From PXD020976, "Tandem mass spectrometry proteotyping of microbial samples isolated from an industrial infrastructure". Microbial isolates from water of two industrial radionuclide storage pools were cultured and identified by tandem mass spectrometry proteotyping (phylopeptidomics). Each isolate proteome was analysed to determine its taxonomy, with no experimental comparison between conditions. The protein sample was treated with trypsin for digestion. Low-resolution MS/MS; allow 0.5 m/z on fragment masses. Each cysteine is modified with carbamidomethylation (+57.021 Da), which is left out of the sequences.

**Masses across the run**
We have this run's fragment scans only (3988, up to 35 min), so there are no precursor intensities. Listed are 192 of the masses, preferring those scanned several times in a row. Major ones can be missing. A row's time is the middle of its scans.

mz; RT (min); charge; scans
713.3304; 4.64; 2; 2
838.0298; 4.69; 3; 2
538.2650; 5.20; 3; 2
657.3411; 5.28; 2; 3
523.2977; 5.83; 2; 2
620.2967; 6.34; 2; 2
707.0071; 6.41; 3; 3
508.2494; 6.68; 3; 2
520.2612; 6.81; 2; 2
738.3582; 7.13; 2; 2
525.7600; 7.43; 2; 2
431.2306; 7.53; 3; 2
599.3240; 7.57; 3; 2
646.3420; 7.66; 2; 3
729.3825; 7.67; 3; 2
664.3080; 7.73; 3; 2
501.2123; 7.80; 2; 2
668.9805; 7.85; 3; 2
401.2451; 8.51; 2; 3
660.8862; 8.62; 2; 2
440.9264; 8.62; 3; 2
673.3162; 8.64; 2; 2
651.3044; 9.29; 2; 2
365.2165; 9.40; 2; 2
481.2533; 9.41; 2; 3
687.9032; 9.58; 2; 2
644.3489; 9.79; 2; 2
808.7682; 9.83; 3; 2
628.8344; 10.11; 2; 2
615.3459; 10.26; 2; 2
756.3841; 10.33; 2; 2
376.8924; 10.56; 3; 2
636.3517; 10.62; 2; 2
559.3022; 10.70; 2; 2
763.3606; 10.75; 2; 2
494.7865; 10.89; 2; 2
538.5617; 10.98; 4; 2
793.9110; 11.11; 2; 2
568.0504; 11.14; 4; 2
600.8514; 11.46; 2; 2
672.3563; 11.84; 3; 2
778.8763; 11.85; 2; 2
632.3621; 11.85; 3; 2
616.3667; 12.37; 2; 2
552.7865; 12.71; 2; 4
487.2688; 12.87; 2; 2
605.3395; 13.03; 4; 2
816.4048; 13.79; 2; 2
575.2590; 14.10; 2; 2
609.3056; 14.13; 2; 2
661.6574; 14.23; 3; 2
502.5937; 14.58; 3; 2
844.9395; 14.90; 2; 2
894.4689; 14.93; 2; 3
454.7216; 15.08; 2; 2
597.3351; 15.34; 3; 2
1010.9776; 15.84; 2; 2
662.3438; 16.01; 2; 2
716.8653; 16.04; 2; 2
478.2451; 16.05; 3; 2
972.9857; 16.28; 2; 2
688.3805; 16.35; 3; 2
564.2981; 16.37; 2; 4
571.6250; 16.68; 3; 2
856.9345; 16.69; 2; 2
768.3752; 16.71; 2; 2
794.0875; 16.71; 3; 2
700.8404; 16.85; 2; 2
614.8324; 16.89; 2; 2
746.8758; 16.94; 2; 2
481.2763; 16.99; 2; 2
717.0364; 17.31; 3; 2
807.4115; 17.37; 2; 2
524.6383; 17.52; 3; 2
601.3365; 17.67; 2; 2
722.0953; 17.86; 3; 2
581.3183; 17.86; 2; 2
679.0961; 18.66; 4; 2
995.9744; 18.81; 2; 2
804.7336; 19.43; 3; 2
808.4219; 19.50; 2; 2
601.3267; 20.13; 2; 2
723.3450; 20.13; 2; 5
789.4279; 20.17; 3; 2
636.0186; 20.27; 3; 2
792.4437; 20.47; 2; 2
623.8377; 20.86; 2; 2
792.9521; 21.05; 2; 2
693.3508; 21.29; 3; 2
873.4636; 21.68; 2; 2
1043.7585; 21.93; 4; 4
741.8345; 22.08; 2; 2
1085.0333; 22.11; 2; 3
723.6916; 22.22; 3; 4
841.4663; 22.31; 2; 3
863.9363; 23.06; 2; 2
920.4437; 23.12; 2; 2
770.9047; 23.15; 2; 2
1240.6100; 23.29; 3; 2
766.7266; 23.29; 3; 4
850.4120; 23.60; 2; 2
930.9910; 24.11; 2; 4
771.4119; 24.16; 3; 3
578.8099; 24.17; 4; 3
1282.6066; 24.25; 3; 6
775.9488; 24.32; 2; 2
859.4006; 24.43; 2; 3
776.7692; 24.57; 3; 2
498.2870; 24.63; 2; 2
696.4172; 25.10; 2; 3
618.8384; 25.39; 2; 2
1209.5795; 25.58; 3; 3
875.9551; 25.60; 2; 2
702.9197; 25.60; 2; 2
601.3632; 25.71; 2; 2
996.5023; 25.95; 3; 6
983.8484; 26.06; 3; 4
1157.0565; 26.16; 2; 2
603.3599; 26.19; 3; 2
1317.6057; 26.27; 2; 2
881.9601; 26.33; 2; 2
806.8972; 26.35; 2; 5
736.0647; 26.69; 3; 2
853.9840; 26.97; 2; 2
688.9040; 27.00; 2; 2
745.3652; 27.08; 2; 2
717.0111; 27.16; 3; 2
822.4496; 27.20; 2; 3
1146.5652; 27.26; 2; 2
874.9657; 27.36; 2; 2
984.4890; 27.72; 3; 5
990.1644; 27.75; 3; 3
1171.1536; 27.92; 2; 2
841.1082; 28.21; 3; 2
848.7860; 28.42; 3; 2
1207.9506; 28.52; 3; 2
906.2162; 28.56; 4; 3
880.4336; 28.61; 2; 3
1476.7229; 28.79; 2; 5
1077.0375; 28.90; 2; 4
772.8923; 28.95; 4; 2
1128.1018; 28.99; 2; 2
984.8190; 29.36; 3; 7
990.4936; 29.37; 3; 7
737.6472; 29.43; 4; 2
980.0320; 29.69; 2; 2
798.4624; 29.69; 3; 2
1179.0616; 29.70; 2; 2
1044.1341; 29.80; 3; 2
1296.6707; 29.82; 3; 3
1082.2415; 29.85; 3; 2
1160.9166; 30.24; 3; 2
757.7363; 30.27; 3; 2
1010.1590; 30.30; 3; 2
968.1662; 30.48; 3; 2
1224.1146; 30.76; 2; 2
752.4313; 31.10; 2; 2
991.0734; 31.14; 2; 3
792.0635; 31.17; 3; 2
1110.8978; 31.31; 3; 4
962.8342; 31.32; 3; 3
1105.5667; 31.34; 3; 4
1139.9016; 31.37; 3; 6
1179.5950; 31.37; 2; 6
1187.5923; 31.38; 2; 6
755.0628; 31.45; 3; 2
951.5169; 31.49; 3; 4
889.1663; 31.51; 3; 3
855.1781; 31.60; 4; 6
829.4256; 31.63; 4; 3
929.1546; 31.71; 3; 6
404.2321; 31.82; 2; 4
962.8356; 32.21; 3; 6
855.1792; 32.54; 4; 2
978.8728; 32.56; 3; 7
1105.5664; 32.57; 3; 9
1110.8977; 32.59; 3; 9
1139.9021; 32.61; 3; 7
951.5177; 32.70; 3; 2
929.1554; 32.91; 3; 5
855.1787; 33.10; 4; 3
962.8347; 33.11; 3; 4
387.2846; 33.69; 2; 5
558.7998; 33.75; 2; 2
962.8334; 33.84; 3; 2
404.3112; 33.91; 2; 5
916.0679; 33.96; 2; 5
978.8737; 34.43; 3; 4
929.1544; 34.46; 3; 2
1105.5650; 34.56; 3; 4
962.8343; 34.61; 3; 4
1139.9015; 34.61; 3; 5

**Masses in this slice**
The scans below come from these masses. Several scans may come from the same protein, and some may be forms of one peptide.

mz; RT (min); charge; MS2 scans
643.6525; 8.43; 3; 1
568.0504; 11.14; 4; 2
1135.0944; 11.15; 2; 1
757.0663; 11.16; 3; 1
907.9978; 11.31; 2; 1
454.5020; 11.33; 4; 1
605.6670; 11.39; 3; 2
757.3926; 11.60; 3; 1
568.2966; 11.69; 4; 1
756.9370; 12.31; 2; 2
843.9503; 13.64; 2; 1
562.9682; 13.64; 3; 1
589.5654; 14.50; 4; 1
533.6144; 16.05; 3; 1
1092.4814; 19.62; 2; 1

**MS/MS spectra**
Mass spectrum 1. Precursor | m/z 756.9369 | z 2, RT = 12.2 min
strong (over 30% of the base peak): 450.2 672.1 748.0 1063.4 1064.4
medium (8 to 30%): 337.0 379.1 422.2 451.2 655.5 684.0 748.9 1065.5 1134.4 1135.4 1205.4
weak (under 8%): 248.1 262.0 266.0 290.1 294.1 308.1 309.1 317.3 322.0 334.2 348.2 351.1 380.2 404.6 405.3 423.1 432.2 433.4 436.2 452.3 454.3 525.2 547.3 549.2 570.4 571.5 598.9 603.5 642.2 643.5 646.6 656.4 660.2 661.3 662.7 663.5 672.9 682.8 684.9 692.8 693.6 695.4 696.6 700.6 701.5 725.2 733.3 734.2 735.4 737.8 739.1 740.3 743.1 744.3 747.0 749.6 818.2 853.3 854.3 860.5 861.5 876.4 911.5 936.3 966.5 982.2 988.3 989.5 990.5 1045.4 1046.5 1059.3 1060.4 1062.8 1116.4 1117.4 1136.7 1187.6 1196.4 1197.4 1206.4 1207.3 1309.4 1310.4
Peptide candidates:
1. IGHAAPLTGGIAHLGK (prob. 99%)
Identified fragments:
| m/z | ion |
|---|---|
| 1063.4 | y11 |
| 450.2 | b5 |
| 748.0 | prec-H2O^2 |
| 1064.4 | y11 M+1 |
| 672.1 | y14^2 |
| 1134.4 | y12 |
| 655.5 | b14^2 |
| 1135.4 | y12 M+1 |
| 451.2 | b5 M+1 |
| 684.0 | b15^2 |
| 1205.4 | y13 |
| 379.1 | b4 |
| 422.2 | a5 |
| 1206.4 | y13 M+1 |
| 988.3 | b11 |
| 308.1 | b3 |
| 1045.4 | y11-H2O |
| 853.3 | y9 |
| 1196.4 | b13 |
| 1309.4 | b14 |
| 525.2 | y5 |
| 1059.3 | b12 |
| 454.3 | y4 |
| 1060.4 | b12 M+1 |
| 1197.4 | b13 M+1 |
| 660.2 | b7 |
| 695.4 | y7 |
| 1310.4 | b14 M+1 |
| 351.1 | a4 |
| 854.3 | y9 M+1 |
| 290.1 | b3-H2O |
| 1116.4 | y12-H2O |
| 380.2 | b4 M+1 |

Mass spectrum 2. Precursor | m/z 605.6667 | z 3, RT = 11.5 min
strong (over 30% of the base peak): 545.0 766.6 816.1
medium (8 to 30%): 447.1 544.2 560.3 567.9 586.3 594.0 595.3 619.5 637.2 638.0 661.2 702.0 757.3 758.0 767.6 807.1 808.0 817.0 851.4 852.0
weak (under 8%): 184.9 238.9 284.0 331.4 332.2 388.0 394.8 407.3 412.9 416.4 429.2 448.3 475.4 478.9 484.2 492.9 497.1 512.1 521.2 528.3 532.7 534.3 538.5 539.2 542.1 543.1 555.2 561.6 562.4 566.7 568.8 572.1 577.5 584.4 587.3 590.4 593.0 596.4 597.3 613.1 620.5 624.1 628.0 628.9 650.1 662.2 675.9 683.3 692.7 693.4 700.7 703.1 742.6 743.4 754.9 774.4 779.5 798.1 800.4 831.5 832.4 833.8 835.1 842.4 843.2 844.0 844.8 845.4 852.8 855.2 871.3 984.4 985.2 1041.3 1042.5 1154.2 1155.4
Peptide candidates:
1. LAVEEANKEGLTIDGKK (prob. 99%)
Identified fragments:
| m/z | ion |
|---|---|
| 816.1 | y15^2 |
| 766.6 | y14^2 |
| 545.0 | y10^2 |
| 702.0 | y13^2 |
| 661.2 | y6 |
| 807.1 | y15-H2O^2 |
| 851.4 | y16^2 |
| 637.2 | y12^2 |
| 567.9 | y16^3 |
| 447.1 | y4 |
| 619.5 | b12-H2O^2 |
| 560.3 | y5 |
| 757.3 | y7-NH3 or y14-H2O^2 |
| 595.3 | b6-H2O |
| 831.5 | y8 |
| 662.2 | y6 M+1 |
| 1041.3 | b10 |
| 984.4 | b9 |
| 521.2 | b10^2 |
| 1042.5 | b10 M+1 |
| 184.9 | b2 |
| 774.4 | y7 |
| 448.3 | y4 M+1 |
| 832.4 | y8 M+1 |
| 985.2 | b9 M+1 |

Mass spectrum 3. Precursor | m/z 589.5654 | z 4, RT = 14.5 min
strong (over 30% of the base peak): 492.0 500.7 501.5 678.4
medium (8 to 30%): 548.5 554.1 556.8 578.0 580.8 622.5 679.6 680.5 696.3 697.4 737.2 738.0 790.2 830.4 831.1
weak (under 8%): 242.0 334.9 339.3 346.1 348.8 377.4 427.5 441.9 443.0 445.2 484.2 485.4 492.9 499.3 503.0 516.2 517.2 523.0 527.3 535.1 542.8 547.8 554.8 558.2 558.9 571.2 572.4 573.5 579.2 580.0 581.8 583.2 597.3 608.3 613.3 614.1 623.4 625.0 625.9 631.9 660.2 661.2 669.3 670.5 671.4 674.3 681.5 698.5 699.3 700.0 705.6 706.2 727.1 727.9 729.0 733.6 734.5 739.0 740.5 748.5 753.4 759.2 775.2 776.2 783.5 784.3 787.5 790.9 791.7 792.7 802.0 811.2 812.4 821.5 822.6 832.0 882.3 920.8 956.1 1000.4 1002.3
Peptide candidates:
1. IKLELVGEDDAGDPKTGTAVAQK (prob. 99%)
Identified fragments:
| m/z | ion |
|---|---|
| 500.7 | y10^2 |
| 678.4 | b13^2 |
| 492.0 | y15^3 |
| 830.4 | y17^2 |
| 622.5 | y13^2 |
| 696.3 | b6 |
| 554.1 | y17^3 |
| 737.2 | y15^2 or b22^3 |
| 556.8 | b10^2 |
| 578.0 | y12-H2O^2 |
| 697.4 | b6 M+1 |
| 802.0 | y16^2 |
| 597.3 | b5 |

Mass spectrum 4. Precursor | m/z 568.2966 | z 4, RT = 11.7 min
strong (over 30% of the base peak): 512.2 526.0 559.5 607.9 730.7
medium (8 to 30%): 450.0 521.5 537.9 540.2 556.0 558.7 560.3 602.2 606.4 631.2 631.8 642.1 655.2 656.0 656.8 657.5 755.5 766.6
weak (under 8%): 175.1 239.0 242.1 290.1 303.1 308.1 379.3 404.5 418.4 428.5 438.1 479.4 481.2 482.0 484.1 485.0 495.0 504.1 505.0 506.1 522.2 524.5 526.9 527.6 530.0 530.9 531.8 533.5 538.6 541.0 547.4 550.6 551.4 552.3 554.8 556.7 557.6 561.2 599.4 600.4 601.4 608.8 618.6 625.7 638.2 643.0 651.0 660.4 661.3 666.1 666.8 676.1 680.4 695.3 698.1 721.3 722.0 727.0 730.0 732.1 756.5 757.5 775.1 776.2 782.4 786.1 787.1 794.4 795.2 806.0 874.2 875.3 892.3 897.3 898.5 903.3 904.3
Against scan 1, this peptide measures about 757.30 Da heavier. Recurring here: scan 1's b3, b4, b5 and b7.
Peptide candidates:
1. IGHAAPLTGGIAHLGKDNEN[Deamidated]GAR (prob. 95%)
Identified fragments:
| m/z | ion |
|---|---|
| 607.9 | y18^3 |
| 655.2 | y20^3 or b14^2 |
| 642.1 | y12^2 |
| 537.9 | y10^2 or y16^3 |
| 606.4 | y11^2 |
| 656.8 | b20^3 |
| 755.5 | y15^2 |
| 450.0 | b5 |
| 521.5 | b12-H2O^2 |
| 303.1 | y3 |
| 308.1 | b3 |
| 660.4 | b7 |
| 175.1 | y1 |
| 379.3 | b4 |

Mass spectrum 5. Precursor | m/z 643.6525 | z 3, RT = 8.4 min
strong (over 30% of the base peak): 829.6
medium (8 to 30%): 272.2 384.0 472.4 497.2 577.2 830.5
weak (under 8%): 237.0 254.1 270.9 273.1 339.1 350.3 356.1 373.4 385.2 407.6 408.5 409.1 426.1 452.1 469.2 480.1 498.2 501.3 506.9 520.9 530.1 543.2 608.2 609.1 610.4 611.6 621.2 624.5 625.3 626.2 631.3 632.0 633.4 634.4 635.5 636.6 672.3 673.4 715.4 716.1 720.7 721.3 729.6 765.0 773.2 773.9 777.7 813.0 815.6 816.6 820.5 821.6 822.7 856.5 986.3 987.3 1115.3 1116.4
Peptide candidates:
1. AESALGGERDETGRVEPR (prob. 99%)
Identified fragments:
| m/z | ion |
|---|---|
| 829.6 | b16^2 |
| 272.2 | y2 |
| 384.0 | y3-NH3 |
| 577.2 | y16^3 |
| 472.4 | y8^2 or b5 |
| 986.3 | b10 |
| 729.6 | y13^2 |
| 765.0 | b15^2 |
| 987.3 | b10 M+1 |
| 385.2 | y3-NH3 M+1 |

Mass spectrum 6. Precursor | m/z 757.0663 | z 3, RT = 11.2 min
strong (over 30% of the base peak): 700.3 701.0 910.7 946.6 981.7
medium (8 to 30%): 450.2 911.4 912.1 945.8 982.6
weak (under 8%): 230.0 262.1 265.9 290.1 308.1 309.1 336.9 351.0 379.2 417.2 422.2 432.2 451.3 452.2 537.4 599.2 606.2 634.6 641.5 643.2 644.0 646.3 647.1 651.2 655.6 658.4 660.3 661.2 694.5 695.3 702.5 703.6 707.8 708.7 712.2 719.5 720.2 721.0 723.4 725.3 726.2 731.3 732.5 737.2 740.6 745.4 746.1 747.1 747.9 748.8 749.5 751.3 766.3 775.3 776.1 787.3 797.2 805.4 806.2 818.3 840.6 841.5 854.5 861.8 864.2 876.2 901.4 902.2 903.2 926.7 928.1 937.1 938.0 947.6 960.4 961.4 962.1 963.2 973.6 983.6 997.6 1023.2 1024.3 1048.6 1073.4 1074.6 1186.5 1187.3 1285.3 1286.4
Relative to scan 4, this peptide measures about 0.98 Da lighter. Recurring here: that scan's b3, b4 and b5.
Peptide candidates:
1. IGHAAPLTGGIAHLGKDNENGAR (prob. 99%)
Identified fragments:
| m/z | ion |
|---|---|
| 910.7 | y18^2 |
| 981.7 | y20^2 |
| 700.3 | y21^3 |
| 945.8 | y19^2 |
| 450.2 | b5 |
| 960.4 | y9 |
| 655.6 | b14^2 |
| 379.2 | b4 |
| 747.9 | b16^2 |
| 451.3 | b5 M+1 |
| 308.1 | b3 |
| 961.4 | y9 M+1 |
| 417.2 | y4 |
| 290.1 | b3-H2O |
| 775.3 | y7 |
| 646.3 | b14-H2O^2 |
| 776.1 | y7 M+1 |

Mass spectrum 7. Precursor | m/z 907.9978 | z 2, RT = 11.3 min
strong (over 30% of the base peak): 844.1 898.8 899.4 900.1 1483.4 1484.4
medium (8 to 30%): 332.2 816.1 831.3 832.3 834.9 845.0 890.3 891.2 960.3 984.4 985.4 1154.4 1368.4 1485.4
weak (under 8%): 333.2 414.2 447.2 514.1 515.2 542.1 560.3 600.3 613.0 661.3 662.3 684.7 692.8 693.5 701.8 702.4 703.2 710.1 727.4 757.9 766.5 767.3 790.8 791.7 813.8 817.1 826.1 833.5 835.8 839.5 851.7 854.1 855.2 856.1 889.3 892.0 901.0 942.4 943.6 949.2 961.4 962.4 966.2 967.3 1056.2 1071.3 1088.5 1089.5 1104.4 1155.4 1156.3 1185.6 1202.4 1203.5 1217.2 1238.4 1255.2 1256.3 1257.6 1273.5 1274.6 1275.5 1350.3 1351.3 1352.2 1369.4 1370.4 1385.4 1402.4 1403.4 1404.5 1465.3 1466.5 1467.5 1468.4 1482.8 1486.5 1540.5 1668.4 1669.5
Same neutral mass as scan 2, in a different charge state and at about the same time. The peaks in common include that scan's b9, y4, y5, y6, y8 and y15^2.
Peptide candidates:
1. LAVEEANKEGLTIDGKK (prob. 99%)
Identified fragments:
| m/z | ion |
|---|---|
| 898.8 | prec-H2O^2 |
| 1483.4 | b14 |
| 1484.4 | b14 M+1 |
| 332.2 | y3 |
| 831.3 | y8 |
| 816.1 | y15^2 |
| 984.4 | b9 |
| 1154.4 | b11 |
| 1368.4 | b13 |
| 960.3 | y9 |
| 834.9 | b16^2 |
| 832.3 | y8 M+1 |
| 985.4 | b9 M+1 |
| 1155.4 | b11 M+1 |
| 661.3 | y6 |
| 967.3 | b9-NH3 |
| 1273.5 | y12 |
| 961.4 | y9 M+1 |
| 1274.6 | y12 M+1 |
| 1202.4 | y11 |
| 942.4 | y9-H2O |
| 1088.5 | y10 |
| 447.2 | y4 |
| 1466.5 | b14-NH3 |
| 1369.4 | b13 M+1 |
| 1203.5 | y11 M+1 |
| 613.0 | b6 |
| 966.2 | b9-H2O |
| 855.2 | b8 |
| 1467.5 | b14-NH3 M+1 |
| 662.3 | y6 M+1 |
| 1185.6 | y11-NH3 |
| 710.1 | b7-NH3 |
| 727.4 | b7 |
| 514.1 | a5 |
| 1089.5 | y10 M+1 |
| 1540.5 | b15 |
| 1238.4 | b12-NH3 |
| 560.3 | y5 |
| 1071.3 | y10-NH3 |

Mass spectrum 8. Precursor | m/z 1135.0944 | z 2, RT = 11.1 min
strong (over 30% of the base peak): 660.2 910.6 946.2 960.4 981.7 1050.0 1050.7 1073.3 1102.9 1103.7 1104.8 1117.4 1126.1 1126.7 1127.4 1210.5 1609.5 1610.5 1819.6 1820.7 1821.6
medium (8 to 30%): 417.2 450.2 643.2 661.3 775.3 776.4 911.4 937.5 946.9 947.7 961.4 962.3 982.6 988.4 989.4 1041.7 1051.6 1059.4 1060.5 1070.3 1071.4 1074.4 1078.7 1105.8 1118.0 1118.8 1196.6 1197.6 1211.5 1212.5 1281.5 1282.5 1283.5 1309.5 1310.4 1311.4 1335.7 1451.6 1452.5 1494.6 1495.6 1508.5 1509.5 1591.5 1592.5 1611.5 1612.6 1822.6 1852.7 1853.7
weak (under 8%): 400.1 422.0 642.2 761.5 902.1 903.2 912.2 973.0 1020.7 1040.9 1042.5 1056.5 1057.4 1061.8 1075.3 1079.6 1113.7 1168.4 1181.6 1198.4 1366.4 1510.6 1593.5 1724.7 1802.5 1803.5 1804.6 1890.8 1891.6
The same neutral mass as scan 6, at another charge and at about the same time. Recurring here: that scan's b5, y4, y7, y9, y18^2, y19^2 and y20^2.
Peptide candidates:
1. IGHAAPLTGGIAHLGKDNENGAR (prob. 99%)
Identified fragments:
| m/z | ion |
|---|---|
| 660.2 | b7 or y6 |
| 1126.1 | prec-H2O^2 |
| 1609.5 | y16 |
| 1819.6 | y18 |
| 910.6 | y18^2 |
| 1610.5 | y16 M+1 |
| 1820.7 | y18 M+1 |
| 946.2 | y19^2 |
| 1050.0 | y21^2 |
| 981.7 | y20^2 |
| 960.4 | y9 |
| 1073.3 | y10 |
| 1210.5 | y11 |
| 1281.5 | y12 |
| 1309.5 | b14 |
| 1508.5 | y15 |
| 450.2 | b5 |
| 961.4 | y9 M+1 |
| 775.3 | y7 |
| 1059.4 | b12 |
| 1310.4 | b14 M+1 |
| 1282.5 | y12 M+1 |
| 1196.6 | b13 |
| 1592.5 | y16-NH3 or b17-NH3 |
| 643.2 | y6-NH3 or b7-NH3 |
| 1509.5 | y15 M+1 |
| 1197.6 | b13 M+1 |
| 988.4 | b11 |
| 417.2 | y4 |
| 1074.4 | y10 M+1 |
| 1852.7 | b19 |
| 1060.5 | b12 M+1 |
| 1211.5 | y11 M+1 |
| 1494.6 | b16 |
| 1853.7 | b19 M+1 |
| 1495.6 | b16 M+1 |
| 989.4 | b11 M+1 |
| 1451.6 | y14 |
| 776.4 | y7 M+1 |
| 903.2 | y8 |
| 1040.9 | y21-H2O^2 |
| 761.5 | b8 |
| 1890.8 | y19 |
| 1056.5 | y10-NH3 |
| 1366.4 | b15 |
| 1891.6 | y19 M+1 |
| 422.0 | a5 |
| 400.1 | y4-NH3 |
| 1168.4 | a13 |
| 1057.4 | y10-NH3 M+1 |

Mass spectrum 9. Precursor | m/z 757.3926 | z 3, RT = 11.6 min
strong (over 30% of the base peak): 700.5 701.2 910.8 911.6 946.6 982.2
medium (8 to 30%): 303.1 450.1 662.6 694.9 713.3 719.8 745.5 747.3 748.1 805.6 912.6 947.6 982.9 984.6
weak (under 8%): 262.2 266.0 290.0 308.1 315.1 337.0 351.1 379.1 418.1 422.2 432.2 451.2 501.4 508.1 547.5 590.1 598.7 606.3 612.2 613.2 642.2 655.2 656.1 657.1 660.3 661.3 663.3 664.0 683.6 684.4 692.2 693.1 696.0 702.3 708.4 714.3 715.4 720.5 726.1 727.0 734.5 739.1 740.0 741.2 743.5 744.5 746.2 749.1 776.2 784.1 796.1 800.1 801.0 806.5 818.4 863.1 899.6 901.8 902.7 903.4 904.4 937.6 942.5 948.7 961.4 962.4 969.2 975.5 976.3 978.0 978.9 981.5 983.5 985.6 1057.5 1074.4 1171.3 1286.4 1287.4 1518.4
The same neutral mass as scan 4, in a different charge state and at about the same time. Shared peaks include that scan's b3, b4, b5, b7, y3 and y11^2.
Peptide candidates:
1. IGHAAPLTGGIAHLGKDNEN[Deamidated]GAR (prob. 95%)
Identified fragments:
| m/z | ion |
|---|---|
| 701.2 | y21^3 |
| 910.8 | y18^2 |
| 946.6 | y19^2 |
| 982.2 | y20^2 |
| 450.1 | b5 |
| 748.1 | b16^2 |
| 984.6 | b20^2 |
| 719.8 | y22^3 |
| 805.6 | b17^2 |
| 303.1 | y3 |
| 379.1 | b4 |
| 661.3 | y6 |
| 451.2 | b5 M+1 |
| 961.4 | y9 |
| 308.1 | b3 |
| 606.3 | y11^2 |
| 598.7 | b13^2 |
| 776.2 | y7 |
| 904.4 | y8 |
| 418.1 | y4 |
| 1074.4 | y10 |
| 962.4 | y9 M+1 |
| 818.4 | b9 |
| 660.3 | b7 |

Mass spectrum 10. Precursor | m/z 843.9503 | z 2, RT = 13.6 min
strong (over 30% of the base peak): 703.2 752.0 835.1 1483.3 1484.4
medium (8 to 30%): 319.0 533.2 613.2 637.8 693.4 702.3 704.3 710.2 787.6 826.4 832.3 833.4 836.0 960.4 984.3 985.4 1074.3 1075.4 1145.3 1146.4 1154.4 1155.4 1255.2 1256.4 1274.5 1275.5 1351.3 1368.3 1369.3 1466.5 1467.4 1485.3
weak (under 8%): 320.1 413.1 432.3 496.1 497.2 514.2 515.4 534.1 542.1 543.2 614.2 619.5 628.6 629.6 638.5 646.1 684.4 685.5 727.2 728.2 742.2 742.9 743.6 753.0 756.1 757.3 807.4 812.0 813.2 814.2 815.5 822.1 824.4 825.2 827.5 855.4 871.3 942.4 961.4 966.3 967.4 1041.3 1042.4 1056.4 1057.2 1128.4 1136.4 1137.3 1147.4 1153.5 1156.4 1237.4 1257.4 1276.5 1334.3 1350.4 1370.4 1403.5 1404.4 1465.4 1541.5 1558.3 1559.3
Compared with scan 2, the neutral mass is about 128.09 Da lighter. The peaks in common include that scan's b9 and b10. Moved by the same mass, divided by the ion's charge: that scan's y4 to 319.0 (y3 here), y6 to 533.2 (y5 here), y7 to 646.1 (y6 here), y8 to 703.2 (y7 here), y13^2 to 637.8 (y12^2 here).
Peptide candidates:
1. LAVEEANKEGLTIDGK (prob. 99%)
Identified fragments:
| m/z | ion |
|---|---|
| 835.1 | prec-H2O^2 |
| 1483.3 | b14 |
| 1484.4 | b14 M+1 |
| 752.0 | y14^2 |
| 703.2 | y7 |
| 1145.3 | y11 |
| 832.3 | y8 |
| 1074.3 | y10 |
| 1154.4 | b11 |
| 533.2 | y5 |
| 1368.3 | b13 |
| 984.3 | b9 |
| 1274.5 | y12 |
| 1146.4 | y11 M+1 |
| 787.6 | y15^2 |
| 1369.3 | b13 M+1 |
| 702.3 | y13^2 |
| 319.0 | y3 |
| 1256.4 | y12-H2O |
| 1155.4 | b11 M+1 |
| 1275.5 | y12 M+1 |
| 704.3 | y7 M+1 |
| 637.8 | y12^2 |
| 833.4 | y8 M+1 |
| 1075.4 | y10 M+1 |
| 710.2 | b7-NH3 |
| 960.4 | y9 |
| 613.2 | b6 |
| 1467.4 | b14-NH3 M+1 |
| 1466.5 | b14-NH3 |
| 966.3 | b9-H2O |
| 1350.4 | b13-H2O |
| 542.1 | b5 |
| 814.2 | y8-H2O |
| 961.4 | y9 M+1 |
| 1403.5 | y13 |
| 727.2 | b7 |
| 1128.4 | y11-NH3 |
| 534.1 | y5 M+1 |
| 646.1 | y6 |
| 855.4 | b8 |
| 1465.4 | b14-H2O |
| 1056.4 | y10-H2O |
| 1137.3 | b11-NH3 |
| 614.2 | b6 M+1 |
| 1237.4 | b12-H2O |
| 1041.3 | b10 |
| 1404.4 | y13 M+1 |
| 942.4 | y9-H2O |
| 1042.4 | b10 M+1 |
| 1136.4 | b11-H2O |
| 413.1 | b4 |
| 514.2 | a5 |
| 543.2 | b5 M+1 |
| 728.2 | b7 M+1 |

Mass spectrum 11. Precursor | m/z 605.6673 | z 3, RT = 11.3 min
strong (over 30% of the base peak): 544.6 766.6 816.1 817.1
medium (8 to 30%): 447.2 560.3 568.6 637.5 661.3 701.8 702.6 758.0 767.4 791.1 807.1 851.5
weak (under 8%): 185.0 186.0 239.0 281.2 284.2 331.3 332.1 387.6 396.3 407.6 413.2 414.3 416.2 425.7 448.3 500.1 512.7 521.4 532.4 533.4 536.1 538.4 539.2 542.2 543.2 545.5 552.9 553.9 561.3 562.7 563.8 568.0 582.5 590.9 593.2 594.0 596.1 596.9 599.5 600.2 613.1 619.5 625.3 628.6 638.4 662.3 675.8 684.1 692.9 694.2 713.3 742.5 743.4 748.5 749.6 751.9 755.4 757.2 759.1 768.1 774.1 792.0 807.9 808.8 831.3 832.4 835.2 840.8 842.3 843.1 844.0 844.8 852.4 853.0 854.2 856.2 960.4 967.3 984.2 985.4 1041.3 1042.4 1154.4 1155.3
The same neutral mass as scan 7, at another charge and at about the same time. The peaks in common include that scan's y3, y4, y5, y6, y8, y9 and y15^2.
Peptide candidates:
1. LAVEEANKEGLTIDGKK (prob. 99%)
Identified fragments:
| m/z | ion |
|---|---|
| 816.1 | y15^2 |
| 766.6 | y14^2 |
| 544.6 | y15^3 or y10^2 |
| 851.5 | y16^2 |
| 807.1 | y15-H2O^2 |
| 661.3 | y6 |
| 637.5 | y12^2 |
| 701.8 | y13^2 |
| 560.3 | y5 |
| 447.2 | y4 |
| 332.1 | y3 |
| 416.2 | y8^2 |
| 742.5 | b14^2 |
| 521.4 | b10^2 |
| 662.3 | y6 M+1 |
| 831.3 | y8 |
| 561.3 | y5 M+1 |
| 185.0 | b2 |
| 960.4 | y9 |
| 832.4 | y8 M+1 |
| 448.3 | y4 M+1 |

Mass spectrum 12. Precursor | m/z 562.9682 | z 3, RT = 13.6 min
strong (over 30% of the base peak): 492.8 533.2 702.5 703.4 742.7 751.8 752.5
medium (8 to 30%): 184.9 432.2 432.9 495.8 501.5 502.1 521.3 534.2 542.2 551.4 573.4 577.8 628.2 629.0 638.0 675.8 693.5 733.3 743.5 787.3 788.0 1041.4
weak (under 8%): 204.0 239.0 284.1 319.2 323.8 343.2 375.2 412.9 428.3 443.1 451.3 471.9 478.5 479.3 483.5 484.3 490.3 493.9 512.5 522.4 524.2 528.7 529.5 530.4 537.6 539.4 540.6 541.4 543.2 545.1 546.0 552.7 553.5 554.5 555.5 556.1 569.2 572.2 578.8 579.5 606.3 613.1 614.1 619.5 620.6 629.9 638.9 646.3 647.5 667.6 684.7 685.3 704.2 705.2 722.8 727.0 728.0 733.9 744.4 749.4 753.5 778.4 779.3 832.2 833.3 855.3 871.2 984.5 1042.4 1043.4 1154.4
The same neutral mass as scan 10, at another charge and at about the same time. The peaks in common include scan 10's b10, y3, y5, y6, y12^2, y13^2, y14^2 and y15^2.
Peptide candidates:
1. LAVEEANKEGLTIDGK (prob. 99%)
Identified fragments:
| m/z | ion |
|---|---|
| 751.8 | y14^2 |
| 702.5 | y13^2 |
| 492.8 | b9^2 |
| 533.2 | y5 |
| 742.7 | b14^2 |
| 638.0 | y12^2 |
| 628.2 | b12^2 or y6-H2O |
| 432.2 | y4 |
| 521.3 | b10^2 |
| 577.8 | b11^2 |
| 573.4 | y11^2 |
| 787.3 | y15^2 |
| 693.5 | y13-H2O^2 |
| 534.2 | y5 M+1 |
| 675.8 | b13-H2O^2 |
| 1041.4 | b10 |
| 542.2 | b5 |
| 733.3 | b14-H2O^2 |
| 184.9 | b2 |
| 204.0 | y2 |
| 646.3 | y6 |
| 319.2 | y3 |
| 855.3 | b8 |
| 284.1 | b3 |
| 524.2 | b5-H2O |
| 543.2 | b5 M+1 |
| 647.5 | y6 M+1 |
| 984.5 | b9 |
| 1042.4 | b10 M+1 |

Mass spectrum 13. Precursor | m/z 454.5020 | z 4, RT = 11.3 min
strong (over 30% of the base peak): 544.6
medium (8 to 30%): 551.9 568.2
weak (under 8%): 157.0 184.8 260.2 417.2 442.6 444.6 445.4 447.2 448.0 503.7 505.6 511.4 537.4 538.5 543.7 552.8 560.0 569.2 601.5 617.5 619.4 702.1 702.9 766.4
The same neutral mass as scan 2, at another charge and at about the same time. Recurring here: that scan's b2, y4, y10^2, y13^2 and y16^3.
Peptide candidates:
1. LAVEEANKEGLTIDGKK (prob. 99%)
Identified fragments:
| m/z | ion |
|---|---|
| 544.6 | y10^2 |
| 568.2 | y16^3 |
| 184.8 | b2 |
| 702.1 | y13^2 |
| 447.2 | y4 |

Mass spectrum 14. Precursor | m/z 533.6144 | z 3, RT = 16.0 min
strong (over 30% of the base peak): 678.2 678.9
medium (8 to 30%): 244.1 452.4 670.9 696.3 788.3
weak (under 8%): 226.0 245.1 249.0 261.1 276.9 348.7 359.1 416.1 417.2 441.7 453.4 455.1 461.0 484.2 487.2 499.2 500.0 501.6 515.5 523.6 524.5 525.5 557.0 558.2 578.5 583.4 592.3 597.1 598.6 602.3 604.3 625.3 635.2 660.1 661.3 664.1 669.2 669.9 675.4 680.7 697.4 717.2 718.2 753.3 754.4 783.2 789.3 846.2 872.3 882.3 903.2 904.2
Compared with scan 3, the neutral mass is about 756.41 Da lighter. Shared peaks include that scan's b6 and b13^2. Moved by the same mass, divided by the ion's charge: that scan's y17^2 to 452.4 (y9^2 here).
Peptide candidates:
1. IKLELVGEDDAGDPK (prob. 99%)
Identified fragments:
| m/z | ion |
|---|---|
| 678.2 | b13^2 |
| 244.1 | y2 |
| 670.9 | y13-NH3^2 |
| 452.4 | y9^2 |
| 696.3 | b6 |
| 717.2 | y7 |
| 697.4 | b6 M+1 |
| 592.3 | b11^2 |
| 416.1 | y4 |
| 903.2 | y9 |
| 487.2 | y5 |
| 499.2 | b9^2 |
| 484.2 | b4 |
| 441.7 | b8^2 |
| 718.2 | y7 M+1 |
| 904.2 | y9 M+1 |
| 417.2 | y4 M+1 |

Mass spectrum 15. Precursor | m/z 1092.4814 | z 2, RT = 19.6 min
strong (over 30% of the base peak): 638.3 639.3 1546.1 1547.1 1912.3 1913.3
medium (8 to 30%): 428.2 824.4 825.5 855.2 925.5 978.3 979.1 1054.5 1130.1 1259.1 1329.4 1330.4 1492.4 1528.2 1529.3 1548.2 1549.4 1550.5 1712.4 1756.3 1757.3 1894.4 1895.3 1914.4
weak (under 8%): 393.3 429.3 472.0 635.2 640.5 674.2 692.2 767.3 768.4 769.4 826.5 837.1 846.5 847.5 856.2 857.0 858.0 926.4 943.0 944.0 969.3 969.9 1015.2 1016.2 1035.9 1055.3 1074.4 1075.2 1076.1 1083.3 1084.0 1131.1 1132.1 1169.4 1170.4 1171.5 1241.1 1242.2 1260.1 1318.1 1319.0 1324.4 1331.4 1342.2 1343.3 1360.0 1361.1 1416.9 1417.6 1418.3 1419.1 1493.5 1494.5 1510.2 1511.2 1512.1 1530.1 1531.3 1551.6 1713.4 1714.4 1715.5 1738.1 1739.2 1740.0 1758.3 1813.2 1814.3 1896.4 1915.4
Peptide candidates:
1. IDAGDYGYCDETGEPIGVPR (prob. 99%)
Identified fragments:
| m/z | ion |
|---|---|
| 638.3 | y6 |
| 639.3 | y6 M+1 |
| 1756.3 | b16 |
| 1757.3 | b16 M+1 |
| 1528.2 | b14-H2O |
| 824.4 | y8 |
| 428.2 | y4 |
| 1329.4 | y12 |
| 1330.4 | y12 M+1 |
| 925.5 | y9 |
| 1529.3 | b14-H2O M+1 |
| 1712.4 | y15 |
| 978.3 | y18^2 |
| 1492.4 | y13 |
| 1130.1 | b10 |
| 825.5 | y8 M+1 |
| 1054.5 | y10 |
| 1259.1 | b11 |
| 855.2 | b8 |
| 1713.4 | y15 M+1 |
| 767.3 | y7 |
| 926.4 | y9 M+1 |
| 1169.4 | y11 |
| 1083.3 | prec-H2O^2 |
| 1342.2 | b12-H2O |
| 1170.4 | y11 M+1 |
| 856.2 | b8 M+1 |
| 1493.5 | y13 M+1 |
| 429.3 | y4 M+1 |
| 1055.3 | y10 M+1 |
| 837.1 | b8-H2O |
| 472.0 | b5 |
| 692.2 | b7 |
| 635.2 | b6 |
| 1260.1 | b11 M+1 |
| 1131.1 | b10 M+1 |
| 1015.2 | b9 |
| 1035.9 | y19^2 |
| 1241.1 | b11-H2O |
| 768.4 | y7 M+1 |
| 674.2 | b7-H2O |
| 1242.2 | b11-H2O M+1 |

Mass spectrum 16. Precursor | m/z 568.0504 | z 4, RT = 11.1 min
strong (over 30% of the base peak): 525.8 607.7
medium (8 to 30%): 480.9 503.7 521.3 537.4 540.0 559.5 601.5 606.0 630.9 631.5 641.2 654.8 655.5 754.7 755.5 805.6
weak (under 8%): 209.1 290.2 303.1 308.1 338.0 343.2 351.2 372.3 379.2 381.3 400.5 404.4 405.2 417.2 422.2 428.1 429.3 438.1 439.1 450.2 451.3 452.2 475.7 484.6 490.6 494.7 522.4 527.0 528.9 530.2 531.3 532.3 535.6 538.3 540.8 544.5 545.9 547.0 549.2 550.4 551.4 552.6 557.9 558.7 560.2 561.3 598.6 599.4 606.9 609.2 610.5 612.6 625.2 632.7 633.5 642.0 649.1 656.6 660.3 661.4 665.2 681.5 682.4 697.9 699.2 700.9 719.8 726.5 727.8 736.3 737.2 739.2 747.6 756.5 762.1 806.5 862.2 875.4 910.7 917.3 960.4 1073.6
The same neutral mass as scan 6, at another charge and at about the same time. The peaks in common include scan 6's b3, b4, b5 and y4.
Peptide candidates:
1. IGHAAPLTGGIAHLGKDNENGAR (prob. 99%)
Identified fragments:
| m/z | ion |
|---|---|
| 607.7 | y18^3 |
| 606.0 | y11^2 |
| 654.8 | y20^3 |
| 601.5 | y18-H2O^3 |
| 521.3 | b12-H2O^2 |
| 480.9 | y9^2 |
| 805.6 | y16^2 or b17^2 |
| 754.7 | y15^2 |
| 641.2 | y12^2 |
| 503.7 | y15^3 |
| 450.2 | b5 |
| 726.5 | y14^2 |
| 308.1 | b3 |
| 379.2 | b4 |
| 494.7 | b11^2 |
| 697.9 | y13^2 |
| 417.2 | y4 |
| 451.3 | b5 M+1 |
| 875.4 | b10 |

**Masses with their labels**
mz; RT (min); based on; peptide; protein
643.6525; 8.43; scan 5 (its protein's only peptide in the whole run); AESALGGERDETGRVEPR; zipA (rests on one peptide)
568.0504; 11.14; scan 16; IGHAAPLTGGIAHLGKDNENGAR; ABC transporter substrate-binding protein (A0A7X2HM36)
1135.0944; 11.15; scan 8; IGHAAPLTGGIAHLGKDNENGAR; ABC transporter substrate-binding protein (A0A7X2HM36)
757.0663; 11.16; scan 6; IGHAAPLTGGIAHLGKDNENGAR; ABC transporter substrate-binding protein (A0A7X2HM36)
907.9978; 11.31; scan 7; LAVEEANKEGLTIDGKK; ABC transporter substrate-binding protein (A0A7X2HM36)
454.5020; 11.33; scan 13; LAVEEANKEGLTIDGKK; ABC transporter substrate-binding protein (A0A7X2HM36)
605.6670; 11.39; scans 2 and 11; LAVEEANKEGLTIDGKK; ABC transporter substrate-binding protein (A0A7X2HM36)
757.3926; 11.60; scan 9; IGHAAPLTGGIAHLGKDNEN[Deamidated]GAR; ABC transporter substrate-binding protein (A0A7X2HM36)
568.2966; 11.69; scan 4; IGHAAPLTGGIAHLGKDNEN[Deamidated]GAR; ABC transporter substrate-binding protein (A0A7X2HM36)
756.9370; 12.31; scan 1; IGHAAPLTGGIAHLGK; ABC transporter substrate-binding protein (A0A7X2HM36)
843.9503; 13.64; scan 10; LAVEEANKEGLTIDGK; ABC transporter substrate-binding protein (A0A7X2HM36)
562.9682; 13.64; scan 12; LAVEEANKEGLTIDGK; ABC transporter substrate-binding protein (A0A7X2HM36)
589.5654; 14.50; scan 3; IKLELVGEDDAGDPKTGTAVAQK; ABC transporter substrate-binding protein (A0A7X2HM36)
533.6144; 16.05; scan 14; IKLELVGEDDAGDPK; ABC transporter substrate-binding protein (A0A7X2HM36)
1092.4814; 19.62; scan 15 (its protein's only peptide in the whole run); IDAGDYGYCDETGEPIGVPR; RNA polymerase-binding transcription factor DksA (A0ABN9I480) (rests on one peptide)

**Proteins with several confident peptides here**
- Scans 1, 2, 3, 4, 6, 7, 8, 9, 10, 11, 12, 13, 14 and 16: 6 peptides of ABC transporter substrate-binding protein (GJQ57_10240, A0A7X2HM36, Ralstonia pickettii). These scans cover residues 54-116 of its 402 residues.